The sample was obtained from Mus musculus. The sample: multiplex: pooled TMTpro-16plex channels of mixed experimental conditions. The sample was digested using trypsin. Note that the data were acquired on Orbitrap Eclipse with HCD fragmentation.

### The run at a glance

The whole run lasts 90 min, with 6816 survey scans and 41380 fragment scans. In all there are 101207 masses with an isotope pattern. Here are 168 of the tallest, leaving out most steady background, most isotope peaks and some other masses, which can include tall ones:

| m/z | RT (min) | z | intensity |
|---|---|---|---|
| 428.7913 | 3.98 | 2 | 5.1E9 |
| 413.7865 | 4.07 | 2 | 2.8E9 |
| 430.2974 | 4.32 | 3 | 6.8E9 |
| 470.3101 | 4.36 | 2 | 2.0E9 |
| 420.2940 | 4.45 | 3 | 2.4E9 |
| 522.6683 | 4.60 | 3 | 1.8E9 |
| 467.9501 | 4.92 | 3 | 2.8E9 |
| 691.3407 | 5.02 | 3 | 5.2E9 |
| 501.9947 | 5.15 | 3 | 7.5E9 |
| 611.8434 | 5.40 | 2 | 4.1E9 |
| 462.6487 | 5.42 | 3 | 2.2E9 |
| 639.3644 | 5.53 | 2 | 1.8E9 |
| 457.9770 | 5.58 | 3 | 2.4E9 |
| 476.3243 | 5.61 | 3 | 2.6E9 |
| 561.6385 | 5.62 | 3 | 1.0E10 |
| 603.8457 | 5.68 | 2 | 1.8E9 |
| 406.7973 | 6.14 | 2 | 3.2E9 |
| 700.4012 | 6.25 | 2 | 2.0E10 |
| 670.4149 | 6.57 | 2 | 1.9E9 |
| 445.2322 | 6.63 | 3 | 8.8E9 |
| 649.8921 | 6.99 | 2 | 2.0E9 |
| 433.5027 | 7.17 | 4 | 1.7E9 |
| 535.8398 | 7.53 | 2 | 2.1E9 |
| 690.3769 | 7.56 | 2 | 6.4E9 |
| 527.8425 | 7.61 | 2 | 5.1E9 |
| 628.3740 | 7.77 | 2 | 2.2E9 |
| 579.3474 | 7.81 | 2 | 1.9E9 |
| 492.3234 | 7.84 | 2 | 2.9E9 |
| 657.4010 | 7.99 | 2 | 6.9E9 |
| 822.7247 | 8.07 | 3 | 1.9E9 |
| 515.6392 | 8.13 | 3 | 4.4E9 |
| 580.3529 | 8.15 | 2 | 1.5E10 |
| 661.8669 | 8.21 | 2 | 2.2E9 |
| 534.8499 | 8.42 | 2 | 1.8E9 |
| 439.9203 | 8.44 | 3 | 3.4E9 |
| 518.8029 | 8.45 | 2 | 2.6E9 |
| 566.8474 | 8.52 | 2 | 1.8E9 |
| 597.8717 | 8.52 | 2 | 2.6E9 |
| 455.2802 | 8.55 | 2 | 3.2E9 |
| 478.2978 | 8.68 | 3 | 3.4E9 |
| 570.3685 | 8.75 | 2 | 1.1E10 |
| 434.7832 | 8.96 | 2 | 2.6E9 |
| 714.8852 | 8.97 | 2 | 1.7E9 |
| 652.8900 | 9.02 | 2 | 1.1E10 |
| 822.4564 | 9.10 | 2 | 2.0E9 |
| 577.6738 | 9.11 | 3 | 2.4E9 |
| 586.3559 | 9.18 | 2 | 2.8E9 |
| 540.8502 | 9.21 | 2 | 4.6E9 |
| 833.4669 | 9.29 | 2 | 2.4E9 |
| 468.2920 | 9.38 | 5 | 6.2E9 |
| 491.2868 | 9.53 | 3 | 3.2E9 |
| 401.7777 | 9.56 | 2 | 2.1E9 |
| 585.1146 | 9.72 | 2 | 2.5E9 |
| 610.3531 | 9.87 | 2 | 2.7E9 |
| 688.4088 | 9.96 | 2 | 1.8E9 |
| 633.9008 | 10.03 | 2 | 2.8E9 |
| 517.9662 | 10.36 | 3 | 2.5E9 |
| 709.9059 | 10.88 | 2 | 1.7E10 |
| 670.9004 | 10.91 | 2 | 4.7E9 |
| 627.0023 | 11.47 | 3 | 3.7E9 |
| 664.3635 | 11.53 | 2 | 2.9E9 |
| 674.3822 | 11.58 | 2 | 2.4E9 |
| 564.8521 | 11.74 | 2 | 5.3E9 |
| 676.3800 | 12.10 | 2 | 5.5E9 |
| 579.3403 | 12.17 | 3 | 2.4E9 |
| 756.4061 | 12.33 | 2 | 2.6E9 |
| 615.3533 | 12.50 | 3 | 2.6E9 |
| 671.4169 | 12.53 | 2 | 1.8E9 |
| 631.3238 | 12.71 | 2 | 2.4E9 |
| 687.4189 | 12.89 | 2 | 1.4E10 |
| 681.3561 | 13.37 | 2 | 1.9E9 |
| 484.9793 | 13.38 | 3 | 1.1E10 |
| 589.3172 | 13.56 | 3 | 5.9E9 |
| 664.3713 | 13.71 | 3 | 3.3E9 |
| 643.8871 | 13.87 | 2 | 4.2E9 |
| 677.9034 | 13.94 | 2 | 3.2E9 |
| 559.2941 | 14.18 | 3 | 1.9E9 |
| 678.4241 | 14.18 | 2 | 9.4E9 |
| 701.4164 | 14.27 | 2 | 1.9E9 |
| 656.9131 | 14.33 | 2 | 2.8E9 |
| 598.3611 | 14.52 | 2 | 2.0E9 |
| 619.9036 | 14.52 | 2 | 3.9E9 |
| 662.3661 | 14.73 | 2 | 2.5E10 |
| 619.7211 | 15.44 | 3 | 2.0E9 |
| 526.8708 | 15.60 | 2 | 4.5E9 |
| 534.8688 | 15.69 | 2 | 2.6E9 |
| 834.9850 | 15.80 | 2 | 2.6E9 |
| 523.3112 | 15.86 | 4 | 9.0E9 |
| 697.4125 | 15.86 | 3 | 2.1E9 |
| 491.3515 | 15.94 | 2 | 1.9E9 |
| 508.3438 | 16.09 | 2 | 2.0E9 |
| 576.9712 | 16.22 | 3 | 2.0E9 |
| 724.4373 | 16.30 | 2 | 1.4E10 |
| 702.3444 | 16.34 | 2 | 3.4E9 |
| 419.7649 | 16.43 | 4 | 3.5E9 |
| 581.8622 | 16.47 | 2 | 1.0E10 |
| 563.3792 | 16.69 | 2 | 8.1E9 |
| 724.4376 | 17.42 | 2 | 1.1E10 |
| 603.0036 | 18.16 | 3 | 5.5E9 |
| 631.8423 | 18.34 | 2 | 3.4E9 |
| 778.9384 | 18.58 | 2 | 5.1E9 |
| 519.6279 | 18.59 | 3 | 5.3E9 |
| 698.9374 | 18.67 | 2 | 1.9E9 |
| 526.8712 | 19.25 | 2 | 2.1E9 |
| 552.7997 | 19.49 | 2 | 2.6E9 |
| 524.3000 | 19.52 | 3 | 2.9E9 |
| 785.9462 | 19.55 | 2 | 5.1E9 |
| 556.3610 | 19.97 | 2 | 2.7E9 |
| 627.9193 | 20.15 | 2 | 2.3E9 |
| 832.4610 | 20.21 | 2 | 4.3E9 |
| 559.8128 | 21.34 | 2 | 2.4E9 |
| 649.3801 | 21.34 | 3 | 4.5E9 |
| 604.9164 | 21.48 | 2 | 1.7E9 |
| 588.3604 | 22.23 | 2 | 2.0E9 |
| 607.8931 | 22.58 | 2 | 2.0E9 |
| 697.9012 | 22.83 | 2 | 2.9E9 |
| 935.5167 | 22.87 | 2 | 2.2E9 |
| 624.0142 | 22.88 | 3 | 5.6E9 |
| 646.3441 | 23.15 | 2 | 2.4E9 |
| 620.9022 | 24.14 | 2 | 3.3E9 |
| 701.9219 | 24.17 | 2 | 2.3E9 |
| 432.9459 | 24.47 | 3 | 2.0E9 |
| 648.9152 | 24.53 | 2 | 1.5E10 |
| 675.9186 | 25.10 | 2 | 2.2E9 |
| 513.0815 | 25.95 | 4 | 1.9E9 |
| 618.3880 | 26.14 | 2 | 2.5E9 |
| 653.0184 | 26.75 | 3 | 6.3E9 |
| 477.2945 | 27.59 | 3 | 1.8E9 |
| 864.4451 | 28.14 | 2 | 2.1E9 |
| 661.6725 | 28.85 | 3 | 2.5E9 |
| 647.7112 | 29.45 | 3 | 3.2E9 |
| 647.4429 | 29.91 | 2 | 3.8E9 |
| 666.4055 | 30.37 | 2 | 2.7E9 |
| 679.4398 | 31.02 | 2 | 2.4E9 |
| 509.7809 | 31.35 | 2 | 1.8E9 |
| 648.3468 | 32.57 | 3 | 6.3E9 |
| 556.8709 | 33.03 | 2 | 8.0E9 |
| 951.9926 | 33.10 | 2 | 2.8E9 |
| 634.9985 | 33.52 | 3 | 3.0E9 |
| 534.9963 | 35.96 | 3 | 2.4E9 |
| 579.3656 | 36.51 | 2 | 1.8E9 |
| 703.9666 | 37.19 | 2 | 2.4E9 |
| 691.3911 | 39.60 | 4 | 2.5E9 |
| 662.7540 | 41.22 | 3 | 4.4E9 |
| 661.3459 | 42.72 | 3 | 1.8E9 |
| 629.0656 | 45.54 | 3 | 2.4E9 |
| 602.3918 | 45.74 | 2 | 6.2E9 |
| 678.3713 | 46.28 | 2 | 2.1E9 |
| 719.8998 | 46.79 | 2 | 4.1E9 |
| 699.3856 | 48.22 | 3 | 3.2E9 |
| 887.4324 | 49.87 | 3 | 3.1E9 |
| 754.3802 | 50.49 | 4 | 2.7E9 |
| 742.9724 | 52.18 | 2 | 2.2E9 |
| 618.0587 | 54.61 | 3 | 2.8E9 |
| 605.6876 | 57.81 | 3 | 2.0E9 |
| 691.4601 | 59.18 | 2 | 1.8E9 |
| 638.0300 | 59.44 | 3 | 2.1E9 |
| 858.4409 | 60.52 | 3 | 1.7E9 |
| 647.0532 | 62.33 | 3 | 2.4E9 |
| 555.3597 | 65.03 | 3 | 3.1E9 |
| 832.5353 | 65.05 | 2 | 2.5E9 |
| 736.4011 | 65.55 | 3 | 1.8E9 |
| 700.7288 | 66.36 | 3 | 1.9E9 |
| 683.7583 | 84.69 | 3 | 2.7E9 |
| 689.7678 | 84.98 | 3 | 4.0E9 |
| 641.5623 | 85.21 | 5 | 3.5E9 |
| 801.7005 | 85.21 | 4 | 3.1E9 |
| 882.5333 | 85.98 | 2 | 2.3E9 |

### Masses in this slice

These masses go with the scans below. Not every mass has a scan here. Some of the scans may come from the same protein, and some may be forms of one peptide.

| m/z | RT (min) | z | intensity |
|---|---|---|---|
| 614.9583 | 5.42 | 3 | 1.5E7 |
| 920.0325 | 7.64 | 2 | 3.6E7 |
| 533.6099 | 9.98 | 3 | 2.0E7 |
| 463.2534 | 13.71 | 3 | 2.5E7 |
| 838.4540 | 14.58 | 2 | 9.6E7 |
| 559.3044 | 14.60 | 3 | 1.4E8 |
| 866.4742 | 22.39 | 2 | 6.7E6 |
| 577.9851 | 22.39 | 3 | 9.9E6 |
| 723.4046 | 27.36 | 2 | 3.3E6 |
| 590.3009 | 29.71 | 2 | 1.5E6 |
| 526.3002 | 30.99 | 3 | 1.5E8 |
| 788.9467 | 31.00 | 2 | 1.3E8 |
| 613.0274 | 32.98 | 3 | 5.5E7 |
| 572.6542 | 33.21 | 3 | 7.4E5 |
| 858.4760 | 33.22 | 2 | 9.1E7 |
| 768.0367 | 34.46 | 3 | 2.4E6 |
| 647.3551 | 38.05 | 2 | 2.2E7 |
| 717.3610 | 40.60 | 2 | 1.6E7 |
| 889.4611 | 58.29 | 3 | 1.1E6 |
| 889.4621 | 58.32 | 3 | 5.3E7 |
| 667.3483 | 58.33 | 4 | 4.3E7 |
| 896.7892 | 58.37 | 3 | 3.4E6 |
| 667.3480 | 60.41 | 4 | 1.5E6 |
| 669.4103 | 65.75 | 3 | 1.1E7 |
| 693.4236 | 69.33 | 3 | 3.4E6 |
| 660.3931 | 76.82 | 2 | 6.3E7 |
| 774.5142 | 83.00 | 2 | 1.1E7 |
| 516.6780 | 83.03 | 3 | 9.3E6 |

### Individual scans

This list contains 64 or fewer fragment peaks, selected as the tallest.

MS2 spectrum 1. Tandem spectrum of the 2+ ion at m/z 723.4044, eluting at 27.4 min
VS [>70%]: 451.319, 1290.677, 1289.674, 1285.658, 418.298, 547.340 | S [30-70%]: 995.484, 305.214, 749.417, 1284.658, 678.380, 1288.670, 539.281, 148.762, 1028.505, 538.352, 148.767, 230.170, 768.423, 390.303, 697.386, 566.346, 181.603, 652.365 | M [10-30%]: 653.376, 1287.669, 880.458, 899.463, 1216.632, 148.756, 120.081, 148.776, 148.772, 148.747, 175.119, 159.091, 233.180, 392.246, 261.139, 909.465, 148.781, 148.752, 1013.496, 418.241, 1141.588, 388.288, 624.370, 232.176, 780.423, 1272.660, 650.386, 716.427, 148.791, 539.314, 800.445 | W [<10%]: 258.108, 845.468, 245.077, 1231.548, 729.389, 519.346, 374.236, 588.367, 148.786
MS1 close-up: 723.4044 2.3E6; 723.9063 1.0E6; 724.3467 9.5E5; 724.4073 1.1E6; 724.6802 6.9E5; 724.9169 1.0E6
Candidate: (+304.21)-IEMAMDK(+304.21) (secure)
Peak annotations:
451.319,y1 +K(+304.21)
566.346,y2 +D
697.386,y3 +M
768.423,y4 +A
899.463,y5 +M
1028.505,y6 +E
418.298,b1 +(+304.21)-I
547.340,b2 +E
678.380,b3 +M
749.417,b4 +A
880.458,b5 +M
995.484,b6 +D
390.303,a1
519.346,a2
650.386,a3
305.214,intact tag
Probable second peptide in the scan: (+304.21)-SM(+15.99)IQEVDEDFDSK(+304.21) (3+, m/z 723.03): y2 538.352, b2 539.281, b3 652.365, y3 653.376, b4 780.423, y4 800.445, b5 909.465

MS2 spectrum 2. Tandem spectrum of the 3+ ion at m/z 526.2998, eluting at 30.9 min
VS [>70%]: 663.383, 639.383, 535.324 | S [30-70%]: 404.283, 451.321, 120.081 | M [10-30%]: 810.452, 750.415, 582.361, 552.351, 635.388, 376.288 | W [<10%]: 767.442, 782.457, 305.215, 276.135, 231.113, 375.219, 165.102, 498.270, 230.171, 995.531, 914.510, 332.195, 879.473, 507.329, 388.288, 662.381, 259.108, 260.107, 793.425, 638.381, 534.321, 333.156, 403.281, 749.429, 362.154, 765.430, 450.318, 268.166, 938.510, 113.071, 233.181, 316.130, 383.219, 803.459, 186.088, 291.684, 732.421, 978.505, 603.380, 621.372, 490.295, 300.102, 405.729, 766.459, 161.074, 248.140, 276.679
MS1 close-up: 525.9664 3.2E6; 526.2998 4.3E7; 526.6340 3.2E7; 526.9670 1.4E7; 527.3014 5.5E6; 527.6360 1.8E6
Candidate: (+304.21)-VMQFQGMK(+304.21) (secure)
Peak annotations:
451.321,y1 +K(+304.21)
582.361,y2 +M
291.684,y2^2+
639.383,y3 +G
767.442,y4 +Q
914.510,y5 +F
404.283,b1 +(+304.21)-V
535.324,b2 +M
663.383,b3 +Q
810.452,b4 +F
938.510,b5 +Q
995.531,b6 +G
621.372,y3-18
749.429,y4-18
750.415,y4-17
793.425,b4-17
978.505,b6-17
376.288,a1
507.329,a2
635.388,a3
782.457,a4
186.088,int QG
248.140,int QF-28
260.107,int MQ
276.135,int QF
333.156,int FQG
120.081,imm F
305.215,intact tag

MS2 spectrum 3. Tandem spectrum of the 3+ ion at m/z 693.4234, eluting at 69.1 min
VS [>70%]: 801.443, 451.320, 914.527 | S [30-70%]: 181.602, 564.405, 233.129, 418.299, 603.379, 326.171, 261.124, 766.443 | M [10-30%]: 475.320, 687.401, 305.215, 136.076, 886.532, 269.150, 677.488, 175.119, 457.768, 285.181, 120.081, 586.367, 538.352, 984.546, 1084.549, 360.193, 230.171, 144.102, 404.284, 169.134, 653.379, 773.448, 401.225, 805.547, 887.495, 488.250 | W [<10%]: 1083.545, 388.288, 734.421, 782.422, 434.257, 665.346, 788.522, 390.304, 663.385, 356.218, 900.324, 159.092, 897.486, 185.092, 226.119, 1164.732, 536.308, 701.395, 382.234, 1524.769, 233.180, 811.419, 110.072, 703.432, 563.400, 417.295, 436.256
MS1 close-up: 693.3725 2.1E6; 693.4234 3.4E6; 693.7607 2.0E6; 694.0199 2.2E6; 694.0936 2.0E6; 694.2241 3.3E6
Candidate: (+304.21)-IGPDNLPYVQILK(+304.21) (secure)
Peak annotations:
451.320,y1 +K(+304.21)
564.405,y2 +L
677.488,y3 +I
805.547,y4 +Q
1164.732,y7 +PYV
418.299,b1 +(+304.21)-I
475.320,b2 +G
687.401,b4 +PD
801.443,b5 +N
914.527,b6 +L
788.522,y4-17
390.304,a1
773.448,a5
886.532,a6
233.129,int PY-28
261.124,int PY
360.193,int PYV
488.250,int NLPY
136.076,imm Y
305.215,intact tag

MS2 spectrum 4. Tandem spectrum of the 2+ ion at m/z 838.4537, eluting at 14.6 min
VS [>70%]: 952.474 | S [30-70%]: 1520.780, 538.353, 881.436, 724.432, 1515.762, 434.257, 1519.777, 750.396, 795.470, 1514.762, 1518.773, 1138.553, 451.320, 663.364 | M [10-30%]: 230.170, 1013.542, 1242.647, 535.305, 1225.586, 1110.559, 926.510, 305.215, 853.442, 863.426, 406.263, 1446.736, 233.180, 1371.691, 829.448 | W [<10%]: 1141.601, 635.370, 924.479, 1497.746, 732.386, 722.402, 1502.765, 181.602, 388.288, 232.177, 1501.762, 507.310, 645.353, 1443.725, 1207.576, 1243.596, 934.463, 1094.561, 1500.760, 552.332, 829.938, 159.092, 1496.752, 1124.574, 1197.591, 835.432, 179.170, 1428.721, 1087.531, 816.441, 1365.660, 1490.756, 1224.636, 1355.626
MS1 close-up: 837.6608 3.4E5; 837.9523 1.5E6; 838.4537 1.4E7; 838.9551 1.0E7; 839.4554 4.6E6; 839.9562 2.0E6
Candidate: (+304.21)-ETQSMAWSK(+304.21) (secure)
Peak annotations:
451.320,y1 +K(+304.21)
538.353,y2 +S
724.432,y3 +W
795.470,y4 +A
926.510,y5 +M
1013.542,y6 +S
1141.601,y7 +Q
1242.647,y8 +T
434.257,b1 +(+304.21)-E
535.305,b2 +T
663.364,b3 +Q
750.396,b4 +S
881.436,b5 +M
952.474,b6 +A
1138.553,b7 +W
1225.586,b8 +S
1124.574,y7-17
1224.636,y8-18
645.353,b3-18
732.386,b4-18
863.426,b5-18
934.463,b6-18
1207.576,b8-18
406.263,a1
507.310,a2
635.370,a3
722.402,a4
853.442,a5
924.479,a6
1110.559,a7
1197.591,a8
829.448,parent-18^2+
829.938,parent-17^2+
159.092,imm W
305.215,intact tag

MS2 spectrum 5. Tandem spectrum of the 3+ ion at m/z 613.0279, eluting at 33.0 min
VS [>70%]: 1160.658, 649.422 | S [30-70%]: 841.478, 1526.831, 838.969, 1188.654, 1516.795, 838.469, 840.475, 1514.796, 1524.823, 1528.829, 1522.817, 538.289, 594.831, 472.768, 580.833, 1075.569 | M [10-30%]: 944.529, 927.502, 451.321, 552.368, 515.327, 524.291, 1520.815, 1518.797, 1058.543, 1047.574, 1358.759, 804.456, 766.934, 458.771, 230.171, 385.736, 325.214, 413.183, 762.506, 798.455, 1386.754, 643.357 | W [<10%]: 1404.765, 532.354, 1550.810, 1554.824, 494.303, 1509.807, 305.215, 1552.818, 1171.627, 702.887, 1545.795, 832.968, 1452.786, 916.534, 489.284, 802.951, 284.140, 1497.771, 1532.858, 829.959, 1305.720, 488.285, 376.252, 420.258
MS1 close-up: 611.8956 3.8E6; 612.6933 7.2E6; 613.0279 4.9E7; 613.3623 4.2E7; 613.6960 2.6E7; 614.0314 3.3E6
Candidate: (+304.21)-ARPWEMLPTK(+304.21) (secure)
Peak annotations:
451.321,y1 +K(+304.21)
552.368,y2 +T
649.422,y3 +P
325.214,y3^2+
762.506,y4 +L
1305.720,y8
376.252,b1 +(+304.21)-A
532.354,b2 +R
944.529,b5 +PWE
472.768,b5^2+
1075.569,b6 +M
538.289,b6^2+
1188.654,b7 +L
594.831,b7^2+
643.357,b8^2+ +P
1386.754,b9 +T
515.327,b2-17
798.455,b4-17
927.502,b5-17
1058.543,b6-17
1171.627,b7-17
916.534,a5
1047.574,a6
1160.658,a7
1358.759,a9
413.183,int PWE
305.215,intact tag

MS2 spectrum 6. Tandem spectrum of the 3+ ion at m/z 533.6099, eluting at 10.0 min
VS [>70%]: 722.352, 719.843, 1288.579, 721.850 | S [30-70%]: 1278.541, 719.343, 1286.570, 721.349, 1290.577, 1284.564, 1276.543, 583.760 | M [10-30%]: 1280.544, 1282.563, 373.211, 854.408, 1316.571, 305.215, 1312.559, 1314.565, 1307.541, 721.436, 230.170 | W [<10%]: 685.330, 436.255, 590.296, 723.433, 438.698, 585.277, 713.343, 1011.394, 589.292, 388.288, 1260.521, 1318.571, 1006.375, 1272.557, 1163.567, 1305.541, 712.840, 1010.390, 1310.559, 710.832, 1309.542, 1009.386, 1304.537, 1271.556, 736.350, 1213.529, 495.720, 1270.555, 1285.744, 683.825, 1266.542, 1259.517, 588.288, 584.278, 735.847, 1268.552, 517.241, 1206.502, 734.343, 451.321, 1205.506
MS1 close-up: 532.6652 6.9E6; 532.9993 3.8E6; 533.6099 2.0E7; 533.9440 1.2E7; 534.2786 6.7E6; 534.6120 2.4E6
Candidate: no reliable match

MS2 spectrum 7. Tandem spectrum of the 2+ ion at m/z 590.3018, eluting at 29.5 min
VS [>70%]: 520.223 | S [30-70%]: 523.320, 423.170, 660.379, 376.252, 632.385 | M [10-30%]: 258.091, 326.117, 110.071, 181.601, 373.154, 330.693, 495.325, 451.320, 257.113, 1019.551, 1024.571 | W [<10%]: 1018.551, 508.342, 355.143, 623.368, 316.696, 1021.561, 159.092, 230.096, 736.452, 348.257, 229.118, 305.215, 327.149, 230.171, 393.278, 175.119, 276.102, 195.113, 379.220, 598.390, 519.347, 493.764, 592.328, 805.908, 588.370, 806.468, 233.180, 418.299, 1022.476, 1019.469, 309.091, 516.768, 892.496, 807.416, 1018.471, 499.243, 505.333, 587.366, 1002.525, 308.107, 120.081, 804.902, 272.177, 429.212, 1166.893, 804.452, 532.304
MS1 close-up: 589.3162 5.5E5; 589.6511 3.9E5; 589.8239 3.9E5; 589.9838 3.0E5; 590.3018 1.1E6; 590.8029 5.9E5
Candidate: (+304.21)-AFHPPC(+57.02)F (probable)
Peak annotations:
326.117,y2 +C(+57.02)F
423.170,y3 +P
520.223,y4 +P
376.252,b1 +(+304.21)-A
523.320,b2 +F
660.379,b3 +H
379.220,b4^2+ +P
308.107,y2-18
348.257,a1
495.325,a2
632.385,a3
195.113,int PP
230.096,int PC(+57.02)-28
258.091,int PC(+57.02)
355.143,int PPC(+57.02)
110.071,imm H
120.081,imm F
305.215,intact tag

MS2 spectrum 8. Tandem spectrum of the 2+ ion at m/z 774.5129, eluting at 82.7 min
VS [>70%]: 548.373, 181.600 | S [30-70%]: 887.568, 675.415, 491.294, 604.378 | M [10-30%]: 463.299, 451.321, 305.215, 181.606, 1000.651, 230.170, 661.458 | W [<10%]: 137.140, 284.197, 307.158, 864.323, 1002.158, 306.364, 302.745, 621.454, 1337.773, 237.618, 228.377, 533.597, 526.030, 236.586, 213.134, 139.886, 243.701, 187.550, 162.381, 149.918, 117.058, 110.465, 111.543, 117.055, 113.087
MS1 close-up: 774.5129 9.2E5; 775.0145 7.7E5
Candidate: (+304.21)-WLAVLLPK(+304.21) (secure)
Peak annotations:
451.321,y1 +K(+304.21)
548.373,y2 +P
661.458,y3 +L
491.294,b1 +(+304.21)-W
604.378,b2 +L
675.415,b3 +A
887.568,b5 +VL
1000.651,b6 +L
463.299,a1
284.197,int LAV
305.215,intact tag

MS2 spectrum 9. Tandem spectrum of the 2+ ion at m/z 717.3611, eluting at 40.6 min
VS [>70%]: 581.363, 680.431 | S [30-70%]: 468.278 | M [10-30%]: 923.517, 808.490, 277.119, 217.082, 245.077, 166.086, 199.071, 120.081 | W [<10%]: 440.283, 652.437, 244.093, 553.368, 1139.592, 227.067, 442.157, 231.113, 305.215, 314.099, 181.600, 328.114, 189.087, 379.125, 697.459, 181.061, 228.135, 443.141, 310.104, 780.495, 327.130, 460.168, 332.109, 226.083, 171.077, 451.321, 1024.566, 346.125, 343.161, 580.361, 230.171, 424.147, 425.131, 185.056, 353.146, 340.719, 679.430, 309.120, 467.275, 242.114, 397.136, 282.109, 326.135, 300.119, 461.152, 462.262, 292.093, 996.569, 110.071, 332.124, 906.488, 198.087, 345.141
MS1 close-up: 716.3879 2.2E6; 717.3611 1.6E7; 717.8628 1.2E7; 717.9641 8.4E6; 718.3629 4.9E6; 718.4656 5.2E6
Candidate: (+304.21)-YLVQDTDEF (secure)
Peak annotations:
166.086,y1 +F
468.278,b1 +(+304.21)-Y
581.363,b2 +L
680.431,b3 +V
808.490,b4 +Q
923.517,b5 +D
1024.566,b6 +T
1139.592,b7 +D
277.119,y2-18
906.488,b5-17
440.283,a1
553.368,a2
652.437,a3
780.495,a4
996.569,a6
189.087,int DT-28
199.071,int DT-18
217.082,int DT
227.067,int DE-18
228.135,int VQ
244.093,int QD
245.077,int DE
314.099,int DTD-18
327.130,int QDT-18
328.114,int TDE-18
332.109,int DTD
343.161,int VQD
345.141,int QDT
346.125,int TDE
460.168,int QDTD
461.152,int DTDE
120.081,imm F
305.215,intact tag

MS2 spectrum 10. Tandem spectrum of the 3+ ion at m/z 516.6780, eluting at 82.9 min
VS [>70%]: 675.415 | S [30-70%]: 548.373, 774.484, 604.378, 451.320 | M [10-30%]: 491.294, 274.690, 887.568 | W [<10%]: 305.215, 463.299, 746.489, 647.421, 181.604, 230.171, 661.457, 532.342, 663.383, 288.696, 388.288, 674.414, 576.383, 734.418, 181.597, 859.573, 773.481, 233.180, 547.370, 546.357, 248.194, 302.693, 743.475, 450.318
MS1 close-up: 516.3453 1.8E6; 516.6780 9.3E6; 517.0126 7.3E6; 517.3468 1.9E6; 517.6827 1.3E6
Same neutral mass as scan 8, in a different charge state and at about the same time. Shared peaks include scan 8's b1, b2, b3, b5, y1, y2 and y3.
Candidate: (+304.21)-WLAVLLPK(+304.21) (secure)
Peak annotations:
451.320,y1 +K(+304.21)
548.373,y2 +P
274.690,y2^2+
661.457,y3 +L
491.294,b1 +(+304.21)-W
604.378,b2 +L
675.415,b3 +A
774.484,b4 +V
887.568,b5 +L
463.299,a1
576.383,a2
647.421,a3
746.489,a4
859.573,a5
305.215,intact tag

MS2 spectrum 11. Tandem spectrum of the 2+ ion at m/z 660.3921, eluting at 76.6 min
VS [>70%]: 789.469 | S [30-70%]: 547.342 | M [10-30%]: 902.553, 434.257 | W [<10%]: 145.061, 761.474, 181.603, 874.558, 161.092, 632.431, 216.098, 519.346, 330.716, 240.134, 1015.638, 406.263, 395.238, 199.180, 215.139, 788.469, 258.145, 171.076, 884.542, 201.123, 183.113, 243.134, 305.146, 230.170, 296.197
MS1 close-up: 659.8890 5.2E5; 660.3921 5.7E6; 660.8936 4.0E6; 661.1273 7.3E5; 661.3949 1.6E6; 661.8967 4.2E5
Candidate: (+304.21)-ELIEIISGAA (secure)
Peak annotations:
161.092,y2 +AA
305.146,y4 +SG
434.257,b1 +(+304.21)-E
547.342,b2 +L
789.469,b4 +IE
902.553,b5 +I
1015.638,b6 +I
884.542,b5-18
406.263,a1
519.346,a2
632.431,a3
761.474,a4
874.558,a5
145.061,int SG
183.113,int IS-18
201.123,int IS
215.139,int IE-28
216.098,int SGA
240.134,int ISG-18
243.134,int IE
258.145,int ISG

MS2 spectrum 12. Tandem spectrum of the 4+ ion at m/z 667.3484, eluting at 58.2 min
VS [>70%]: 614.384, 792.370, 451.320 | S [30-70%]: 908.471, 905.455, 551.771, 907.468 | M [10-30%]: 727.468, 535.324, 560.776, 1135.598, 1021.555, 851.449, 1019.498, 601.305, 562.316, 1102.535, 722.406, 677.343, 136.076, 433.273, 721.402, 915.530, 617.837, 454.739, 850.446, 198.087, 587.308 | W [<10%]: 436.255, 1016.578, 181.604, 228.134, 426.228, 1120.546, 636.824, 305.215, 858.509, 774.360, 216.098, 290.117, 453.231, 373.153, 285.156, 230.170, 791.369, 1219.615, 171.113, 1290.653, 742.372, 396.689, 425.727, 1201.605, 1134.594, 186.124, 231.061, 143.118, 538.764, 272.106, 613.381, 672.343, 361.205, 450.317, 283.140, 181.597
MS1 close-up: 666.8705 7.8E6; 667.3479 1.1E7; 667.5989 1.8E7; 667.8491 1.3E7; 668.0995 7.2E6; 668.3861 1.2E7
Candidate: (+304.21)-GAEDDLNTVAAGTMTGMLYK(+304.21) (secure)
Peak annotations:
451.320,y1 +K(+304.21)
614.384,y2 +Y
727.468,y3 +L
858.509,y4 +M
915.530,y5 +G
1016.578,y6 +T
433.273,b2 +(+304.21)-GA
562.316,b3 +E
677.343,b4 +D
792.370,b5 +D
905.455,b6 +L
1019.498,b7 +N
1120.546,b8 +T
1219.615,b9 +V
1290.653,b10 +A
774.360,b5-18
1102.535,b8-18
1201.605,b9-18
143.118,int VA-28
171.113,int VA
198.087,int NT-18
216.098,int NT
228.134,int LN
231.061,int DD
272.106,int GTM-18
290.117,int GTM
136.076,imm Y
305.215,intact tag

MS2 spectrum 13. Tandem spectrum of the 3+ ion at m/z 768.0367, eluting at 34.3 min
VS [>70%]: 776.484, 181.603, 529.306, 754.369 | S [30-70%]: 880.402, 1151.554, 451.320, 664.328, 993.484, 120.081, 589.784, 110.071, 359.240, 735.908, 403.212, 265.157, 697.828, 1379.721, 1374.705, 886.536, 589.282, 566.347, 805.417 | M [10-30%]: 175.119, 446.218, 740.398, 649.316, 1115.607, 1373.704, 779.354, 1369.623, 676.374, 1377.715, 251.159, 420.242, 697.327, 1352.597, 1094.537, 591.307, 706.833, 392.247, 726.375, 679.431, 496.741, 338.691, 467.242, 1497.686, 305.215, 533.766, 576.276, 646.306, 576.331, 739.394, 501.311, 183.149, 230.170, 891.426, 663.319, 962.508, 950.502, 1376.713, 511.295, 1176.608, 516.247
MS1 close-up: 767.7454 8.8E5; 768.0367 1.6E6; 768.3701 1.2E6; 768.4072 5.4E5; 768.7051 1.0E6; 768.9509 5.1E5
Candidate: (+304.21)-SHFEQW(+31.99)GTLTDC(+57.02)VVMR (probable)
Peak annotations:
175.119,y1 +R
664.328,y5
779.354,y6 +D
880.402,y7 +T
993.484,y8 +L
1094.537,y9 +T
1369.623,y11 +W(+31.99)G
1497.686,y12 +Q
392.247,b1 +(+304.21)-S
529.306,b2 +H
265.157,b2^2+
676.374,b3 +F
338.691,b3^2+
805.417,b4 +E
403.212,b4^2+
467.242,b5^2+ +Q
1151.554,b6 +W(+31.99)
576.276,b6^2+
1352.597,y11-17
511.295,b2-18
646.306,b8-18^2+
501.311,a2
110.071,imm H
120.081,imm F
305.215,intact tag

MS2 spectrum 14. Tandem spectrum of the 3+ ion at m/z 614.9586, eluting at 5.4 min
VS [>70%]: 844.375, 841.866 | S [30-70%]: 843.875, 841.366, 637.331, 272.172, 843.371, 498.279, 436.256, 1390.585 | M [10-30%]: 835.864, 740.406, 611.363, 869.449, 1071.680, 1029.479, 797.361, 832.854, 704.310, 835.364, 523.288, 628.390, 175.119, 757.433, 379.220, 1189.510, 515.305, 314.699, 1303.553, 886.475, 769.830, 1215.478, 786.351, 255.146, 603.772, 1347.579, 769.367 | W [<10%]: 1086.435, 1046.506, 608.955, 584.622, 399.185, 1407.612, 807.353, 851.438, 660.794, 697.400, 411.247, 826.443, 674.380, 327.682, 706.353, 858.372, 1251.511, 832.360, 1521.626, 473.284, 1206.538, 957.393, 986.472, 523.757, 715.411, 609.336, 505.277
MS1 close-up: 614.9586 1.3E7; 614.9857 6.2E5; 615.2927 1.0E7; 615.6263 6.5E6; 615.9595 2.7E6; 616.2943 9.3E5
Candidate: (+304.21)-MSNC(+57.02)C(+57.02)EEISRPR (secure)
Peak annotations:
175.119,y1 +R
272.172,y2 +P
515.305,y4 +SR
628.390,y5 +I
314.699,y5^2+
757.433,y6 +E
379.220,y6^2+
886.475,y7 +E
1046.506,y8 +C(+57.02)
523.757,y8^2+
1206.538,y9 +C(+57.02)
603.772,y9^2+
660.794,y10^2+ +N
1407.612,y11 +S
704.310,y11^2+
436.256,b1 +(+304.21)-M
523.288,b2 +S
637.331,b3 +N
797.361,b4 +C(+57.02)
957.393,b5 +C(+57.02)
1086.435,b6 +E
1215.478,b7 +E
786.351,b10^2+ +ISR
255.146,y2-17
411.247,y3-17
498.279,y4-17
611.363,y5-17
740.406,y6-17
869.449,y7-17
1029.479,y8-17
1189.510,y9-17
1303.553,y10-17
1390.585,y11-17
505.277,b2-18
609.336,a3
769.367,a4
608.955,parent-18^3+

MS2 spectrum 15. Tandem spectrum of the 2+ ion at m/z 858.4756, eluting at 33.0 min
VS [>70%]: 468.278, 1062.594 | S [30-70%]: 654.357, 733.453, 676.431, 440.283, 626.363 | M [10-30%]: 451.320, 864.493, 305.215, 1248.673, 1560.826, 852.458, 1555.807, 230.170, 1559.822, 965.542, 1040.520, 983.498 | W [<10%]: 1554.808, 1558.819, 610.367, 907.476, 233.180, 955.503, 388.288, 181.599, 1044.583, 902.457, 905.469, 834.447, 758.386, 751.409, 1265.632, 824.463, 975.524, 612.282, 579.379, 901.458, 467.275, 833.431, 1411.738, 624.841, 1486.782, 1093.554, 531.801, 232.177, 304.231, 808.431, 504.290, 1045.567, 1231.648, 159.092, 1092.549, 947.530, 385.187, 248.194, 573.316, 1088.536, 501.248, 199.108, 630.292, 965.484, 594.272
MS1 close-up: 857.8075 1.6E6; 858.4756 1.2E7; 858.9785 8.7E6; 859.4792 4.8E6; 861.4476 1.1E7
Candidate: (+304.21)-YWPTMGPQK(+304.21) (secure)
Peak annotations:
451.320,y1 +K(+304.21)
579.379,y2 +Q
676.431,y3 +P
733.453,y4 +G
864.493,y5 +M
965.542,y6 +T
1062.594,y7 +P
531.801,y7^2+
1248.673,y8 +W
624.841,y8^2+
468.278,b1 +(+304.21)-Y
654.357,b2 +W
751.409,b3 +P
852.458,b4 +T
983.498,b5 +M
1040.520,b6 +G
1265.632,b8 +PQ
947.530,y6-18
1044.583,y7-18
1045.567,y7-17
1231.648,y8-17
834.447,b4-18
965.484,b5-18
440.283,a1
626.363,a2
824.463,a4
955.503,a5
199.108,int PT
385.187,int WPT
612.282,int PTMGPQ
159.092,imm W
305.215,intact tag

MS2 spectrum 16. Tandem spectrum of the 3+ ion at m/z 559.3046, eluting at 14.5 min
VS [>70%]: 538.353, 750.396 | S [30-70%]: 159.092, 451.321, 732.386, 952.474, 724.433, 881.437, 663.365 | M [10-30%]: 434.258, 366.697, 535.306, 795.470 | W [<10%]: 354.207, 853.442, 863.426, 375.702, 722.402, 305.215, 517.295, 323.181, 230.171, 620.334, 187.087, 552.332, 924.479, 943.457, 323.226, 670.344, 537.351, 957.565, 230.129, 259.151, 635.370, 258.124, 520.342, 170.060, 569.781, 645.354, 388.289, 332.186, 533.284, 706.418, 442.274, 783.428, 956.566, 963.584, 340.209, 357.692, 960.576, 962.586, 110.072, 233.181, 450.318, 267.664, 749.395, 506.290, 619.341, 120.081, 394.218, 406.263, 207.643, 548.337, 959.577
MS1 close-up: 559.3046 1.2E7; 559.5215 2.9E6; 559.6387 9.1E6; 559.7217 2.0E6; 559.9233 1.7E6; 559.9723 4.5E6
The same neutral mass as scan 4, in a different charge state and at about the same time. The peaks in common include scan 4's b3, b4, b5, b6, y1, y2, y3 and y4.
Candidate: (+304.21)-ETQSMAWSK(+304.21) (secure)
Peak annotations:
451.321,y1 +K(+304.21)
538.353,y2 +S
724.433,y3 +W
795.470,y4 +A
434.258,b1 +(+304.21)-E
535.306,b2 +T
663.365,b3 +Q
750.396,b4 +S
881.437,b5 +M
952.474,b6 +A
520.342,y2-18
706.418,y3-18
354.207,y3-17^2+
517.295,b2-18
645.354,b3-18
732.386,b4-18
863.426,b5-18
406.263,a1
635.370,a3
722.402,a4
853.442,a5
924.479,a6
230.129,int AW-28
258.124,int AW
159.092,imm W
305.215,intact tag

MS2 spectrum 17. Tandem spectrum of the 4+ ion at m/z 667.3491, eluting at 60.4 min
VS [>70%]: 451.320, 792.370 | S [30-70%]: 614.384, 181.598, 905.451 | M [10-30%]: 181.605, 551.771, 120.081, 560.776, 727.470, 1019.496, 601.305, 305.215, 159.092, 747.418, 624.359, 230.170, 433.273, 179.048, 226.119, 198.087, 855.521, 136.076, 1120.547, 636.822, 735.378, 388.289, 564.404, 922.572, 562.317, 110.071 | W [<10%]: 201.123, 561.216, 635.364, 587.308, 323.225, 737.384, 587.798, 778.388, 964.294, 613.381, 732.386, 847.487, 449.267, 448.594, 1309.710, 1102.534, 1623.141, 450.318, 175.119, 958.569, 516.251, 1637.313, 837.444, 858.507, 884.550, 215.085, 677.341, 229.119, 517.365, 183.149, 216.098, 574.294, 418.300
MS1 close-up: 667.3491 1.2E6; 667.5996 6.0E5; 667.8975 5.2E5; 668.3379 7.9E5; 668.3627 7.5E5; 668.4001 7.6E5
The same precursor as scan 12, but 2 min later. The peaks in common include that scan's b5, b6, b7, b8, y1, y2, y3 and y4.
Candidate: (+304.21)-GAEDDLNTVAAGTMTGMLYK(+304.21) (secure)
Peak annotations:
451.320,y1 +K(+304.21)
614.384,y2 +Y
727.470,y3 +L
858.507,y4 +M
433.273,b2 +(+304.21)-GA
562.317,b3 +E
677.341,b4 +D
792.370,b5 +D
905.451,b6 +L
1019.496,b7 +N
1120.547,b8 +T
1102.534,b8-18
136.076,imm Y
305.215,intact tag

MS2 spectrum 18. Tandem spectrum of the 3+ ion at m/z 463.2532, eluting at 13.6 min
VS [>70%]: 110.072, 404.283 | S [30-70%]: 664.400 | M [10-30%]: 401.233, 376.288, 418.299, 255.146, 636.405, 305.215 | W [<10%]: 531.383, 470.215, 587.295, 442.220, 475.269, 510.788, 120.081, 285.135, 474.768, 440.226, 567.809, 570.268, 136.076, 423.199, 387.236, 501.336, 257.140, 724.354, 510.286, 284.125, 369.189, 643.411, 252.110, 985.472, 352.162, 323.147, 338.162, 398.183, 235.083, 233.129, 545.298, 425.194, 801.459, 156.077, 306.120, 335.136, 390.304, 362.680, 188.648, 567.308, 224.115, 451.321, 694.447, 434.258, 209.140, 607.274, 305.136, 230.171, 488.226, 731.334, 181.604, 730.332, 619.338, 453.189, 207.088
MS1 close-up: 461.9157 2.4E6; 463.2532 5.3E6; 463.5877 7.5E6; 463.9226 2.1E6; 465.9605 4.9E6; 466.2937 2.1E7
Candidate: (+304.21)-VPYHFANHV (secure)
Peak annotations:
255.146,y2 +HV
369.189,y3 +N
440.226,y4 +A
587.295,y5 +F
724.354,y6 +H
362.680,y6^2+
404.283,b1 +(+304.21)-V
501.336,b2 +P
664.400,b3 +Y
801.459,b4 +H
401.233,b4^2+
474.768,b5^2+ +F
510.286,b6^2+ +A
567.308,b7^2+ +N
352.162,y3-17
423.199,y4-17
570.268,y5-17
376.288,a1
636.405,a3
224.115,int NH-28
252.110,int NH
257.140,int HF-28
285.135,int HF
323.147,int ANH
398.183,int PYH
470.215,int HFAN
730.332,int PYHFAN
110.072,imm H
120.081,imm F
136.076,imm Y
305.215,intact tag
475.269,b5^2+ isotope

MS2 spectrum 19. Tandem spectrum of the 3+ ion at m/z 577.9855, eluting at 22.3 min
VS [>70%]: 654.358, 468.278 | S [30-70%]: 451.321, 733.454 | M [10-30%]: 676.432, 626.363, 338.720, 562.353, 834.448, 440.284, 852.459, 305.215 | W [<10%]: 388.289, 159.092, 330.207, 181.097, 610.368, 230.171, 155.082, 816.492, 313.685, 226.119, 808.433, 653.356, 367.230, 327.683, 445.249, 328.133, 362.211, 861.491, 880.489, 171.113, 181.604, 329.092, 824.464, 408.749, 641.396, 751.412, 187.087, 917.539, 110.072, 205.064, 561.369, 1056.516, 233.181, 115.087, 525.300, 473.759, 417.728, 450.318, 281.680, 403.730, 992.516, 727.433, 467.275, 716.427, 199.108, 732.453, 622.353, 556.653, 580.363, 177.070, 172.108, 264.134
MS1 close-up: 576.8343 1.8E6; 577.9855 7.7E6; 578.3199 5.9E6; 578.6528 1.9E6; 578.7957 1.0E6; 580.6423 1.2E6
Compared with scan 15, the neutral mass is about 16.00 Da heavier. The peaks in common include that scan's b1, b2, b3, b4, y1, y3 and y4. Shifted by that mass: that scan's b6 to 1056.516, y5 to 880.489.
Candidate: (+304.21)-YWPTM(+15.99)GPQK(+304.21) (secure)
Peak annotations:
451.321,y1 +K(+304.21)
676.432,y3 +PQ
338.720,y3^2+
733.454,y4 +G
367.230,y4^2+
880.489,y5 +M(+15.99)
468.278,b1 +(+304.21)-Y
654.358,b2 +W
751.412,b3 +P
852.459,b4 +T
1056.516,b6 +M(+15.99)G
561.369,y2-18
562.353,y2-17
281.680,y2-17^2+
330.207,y3-17^2+
716.427,y4-17
816.492,y5-64
917.539,y6-64
834.448,b4-18
992.516,b6-64
440.284,a1
626.363,a2
824.464,a4
556.653,parent-64^3+
155.082,int GP
171.113,int PT-28
177.070,int M(+15.99)G-28
181.097,int PT-18
199.108,int PT
205.064,int M(+15.99)G
226.119,int PQ
159.092,imm W
305.215,intact tag

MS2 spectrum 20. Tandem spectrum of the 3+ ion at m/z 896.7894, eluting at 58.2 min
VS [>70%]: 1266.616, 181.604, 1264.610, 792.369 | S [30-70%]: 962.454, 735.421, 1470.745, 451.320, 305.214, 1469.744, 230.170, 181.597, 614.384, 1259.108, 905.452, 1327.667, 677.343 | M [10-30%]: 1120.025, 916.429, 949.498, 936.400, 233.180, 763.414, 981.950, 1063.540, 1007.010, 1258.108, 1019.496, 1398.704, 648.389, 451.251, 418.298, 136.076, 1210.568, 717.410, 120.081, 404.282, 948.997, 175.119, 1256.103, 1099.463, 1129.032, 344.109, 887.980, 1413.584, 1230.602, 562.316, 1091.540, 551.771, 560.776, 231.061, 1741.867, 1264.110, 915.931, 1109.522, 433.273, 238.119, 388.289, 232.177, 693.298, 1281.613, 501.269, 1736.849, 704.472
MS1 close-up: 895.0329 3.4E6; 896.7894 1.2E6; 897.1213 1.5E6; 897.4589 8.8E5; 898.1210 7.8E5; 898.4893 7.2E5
Candidate: no confident match

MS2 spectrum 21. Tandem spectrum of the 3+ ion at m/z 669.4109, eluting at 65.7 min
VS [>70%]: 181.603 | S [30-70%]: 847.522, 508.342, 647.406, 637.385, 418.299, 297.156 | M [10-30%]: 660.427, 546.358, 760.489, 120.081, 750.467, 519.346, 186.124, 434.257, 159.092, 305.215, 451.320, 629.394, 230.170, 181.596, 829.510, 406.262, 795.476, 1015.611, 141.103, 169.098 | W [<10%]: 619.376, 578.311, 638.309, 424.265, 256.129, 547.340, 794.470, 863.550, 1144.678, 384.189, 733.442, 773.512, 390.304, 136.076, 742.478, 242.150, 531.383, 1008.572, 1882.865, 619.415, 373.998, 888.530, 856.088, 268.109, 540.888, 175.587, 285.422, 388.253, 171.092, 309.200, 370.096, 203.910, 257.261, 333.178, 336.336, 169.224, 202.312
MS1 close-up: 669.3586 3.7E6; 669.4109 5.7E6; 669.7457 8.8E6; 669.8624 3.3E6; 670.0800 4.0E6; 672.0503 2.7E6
Candidate: (+304.21)-LQTLSPAQLLEGK(+304.21) (secure)
Peak annotations:
451.320,y1 +K(+304.21)
508.342,y2 +G
637.385,y3 +E
750.467,y4 +L
863.550,y5 +L
418.299,b1 +(+304.21)-L
546.358,b2 +Q
647.406,b3 +T
760.489,b4 +L
847.522,b5 +S
1015.611,b7 +PA
619.376,y3-18
733.442,y4-17
629.394,b3-18
742.478,b4-18
829.510,b5-18
390.304,a1
619.415,a3
141.103,int PA-28
169.098,int PA
242.150,int QL
256.129,int SPA
297.156,int PAQ
384.189,int SPAQ
305.215,intact tag

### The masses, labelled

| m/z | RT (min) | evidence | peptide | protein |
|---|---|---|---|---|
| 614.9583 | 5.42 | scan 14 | (+304.21)-MSNC(+57.02)C(+57.02)EEISRPR | Zdhhc21 |
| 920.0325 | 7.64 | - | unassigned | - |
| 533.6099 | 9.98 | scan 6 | unassigned | - |
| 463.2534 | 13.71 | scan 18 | (+304.21)-VPYHFANHV | Zdhhc21 |
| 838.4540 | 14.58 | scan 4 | (+304.21)-ETQSMAWSK(+304.21) | Timm23 |
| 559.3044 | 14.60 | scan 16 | (+304.21)-ETQSMAWSK(+304.21) | Timm23 |
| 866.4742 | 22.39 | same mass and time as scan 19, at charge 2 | (+304.21)-YWPTM(+15.99)GPQK(+304.21) | Glb1 |
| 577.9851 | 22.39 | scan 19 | (+304.21)-YWPTM(+15.99)GPQK(+304.21) | Glb1 |
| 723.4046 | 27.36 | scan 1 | (+304.21)-IEMAMDK(+304.21) | Lgmn |
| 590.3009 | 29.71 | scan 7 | (+304.21)-AFHPPC(+57.02)F | Fblim1 |
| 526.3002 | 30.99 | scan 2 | (+304.21)-VMQFQGMK(+304.21) | Lgmn |
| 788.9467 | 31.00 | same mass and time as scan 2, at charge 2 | (+304.21)-VMQFQGMK(+304.21) | Lgmn |
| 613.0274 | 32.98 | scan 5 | (+304.21)-ARPWEMLPTK(+304.21) | Fblim1 |
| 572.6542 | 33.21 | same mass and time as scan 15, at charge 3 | (+304.21)-YWPTMGPQK(+304.21) | Glb1 |
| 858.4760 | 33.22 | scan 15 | (+304.21)-YWPTMGPQK(+304.21) | Glb1 |
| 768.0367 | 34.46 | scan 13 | (+304.21)-SHFEQW(+31.99)GTLTDC(+57.02)VVMR | Hnrnpa1 |
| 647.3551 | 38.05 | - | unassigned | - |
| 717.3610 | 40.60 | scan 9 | (+304.21)-YLVQDTDEF | Timm23 |
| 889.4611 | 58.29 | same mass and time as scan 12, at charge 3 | (+304.21)-GAEDDLNTVAAGTMTGMLYK(+304.21) | Timm23 |
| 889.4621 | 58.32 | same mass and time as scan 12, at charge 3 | (+304.21)-GAEDDLNTVAAGTMTGMLYK(+304.21) | Timm23 |
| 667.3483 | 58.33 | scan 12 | (+304.21)-GAEDDLNTVAAGTMTGMLYK(+304.21) | Timm23 |
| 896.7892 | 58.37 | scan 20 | unassigned | - |
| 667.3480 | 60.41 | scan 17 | (+304.21)-GAEDDLNTVAAGTMTGMLYK(+304.21) | Timm23 |
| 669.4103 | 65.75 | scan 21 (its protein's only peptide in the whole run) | (+304.21)-LQTLSPAQLLEGK(+304.21) | Vsig10 (rests on one peptide) |
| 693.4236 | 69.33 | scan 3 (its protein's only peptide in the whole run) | (+304.21)-IGPDNLPYVQILK(+304.21) | Fgfr1 (rests on one peptide) |
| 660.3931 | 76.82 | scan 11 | (+304.21)-ELIEIISGAA | Atp5f1c |
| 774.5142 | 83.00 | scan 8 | (+304.21)-WLAVLLPK(+304.21) | Glb1 |
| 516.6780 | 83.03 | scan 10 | (+304.21)-WLAVLLPK(+304.21) | Glb1 |

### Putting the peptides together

- Scans 1 and 2: 2 peptides of Legumain (Lgmn, O89017). These scans cover residues 282-289 and 423-429 of its 435 residues.
- Scans 4, 9, 12, 16 and 17: 3 peptides of Mitochondrial import inner membrane translocase subunit Tim23 (Timm23, Q9WTQ8). These scans cover residues 52-60, 102-110 and 150-169 of its 209 residues.
- Scans 5 and 7: 2 peptides of Filamin-binding LIM protein 1 (Fblim1, Q71FD7). These scans cover residues 40-49 and 263-269 of its 375 residues.
- Scans 8, 10, 15 and 19: 2 peptides of Beta-galactosidase (Glb1, P23780). These scans cover residues 162-169 and 593-601 of its 647 residues.
- Scans 14 and 18: 2 peptides of Palmitoyltransferase ZDHHC21 (Zdhhc21, Q9D270). These scans cover residues 215-226 and 257-265 of its 265 residues.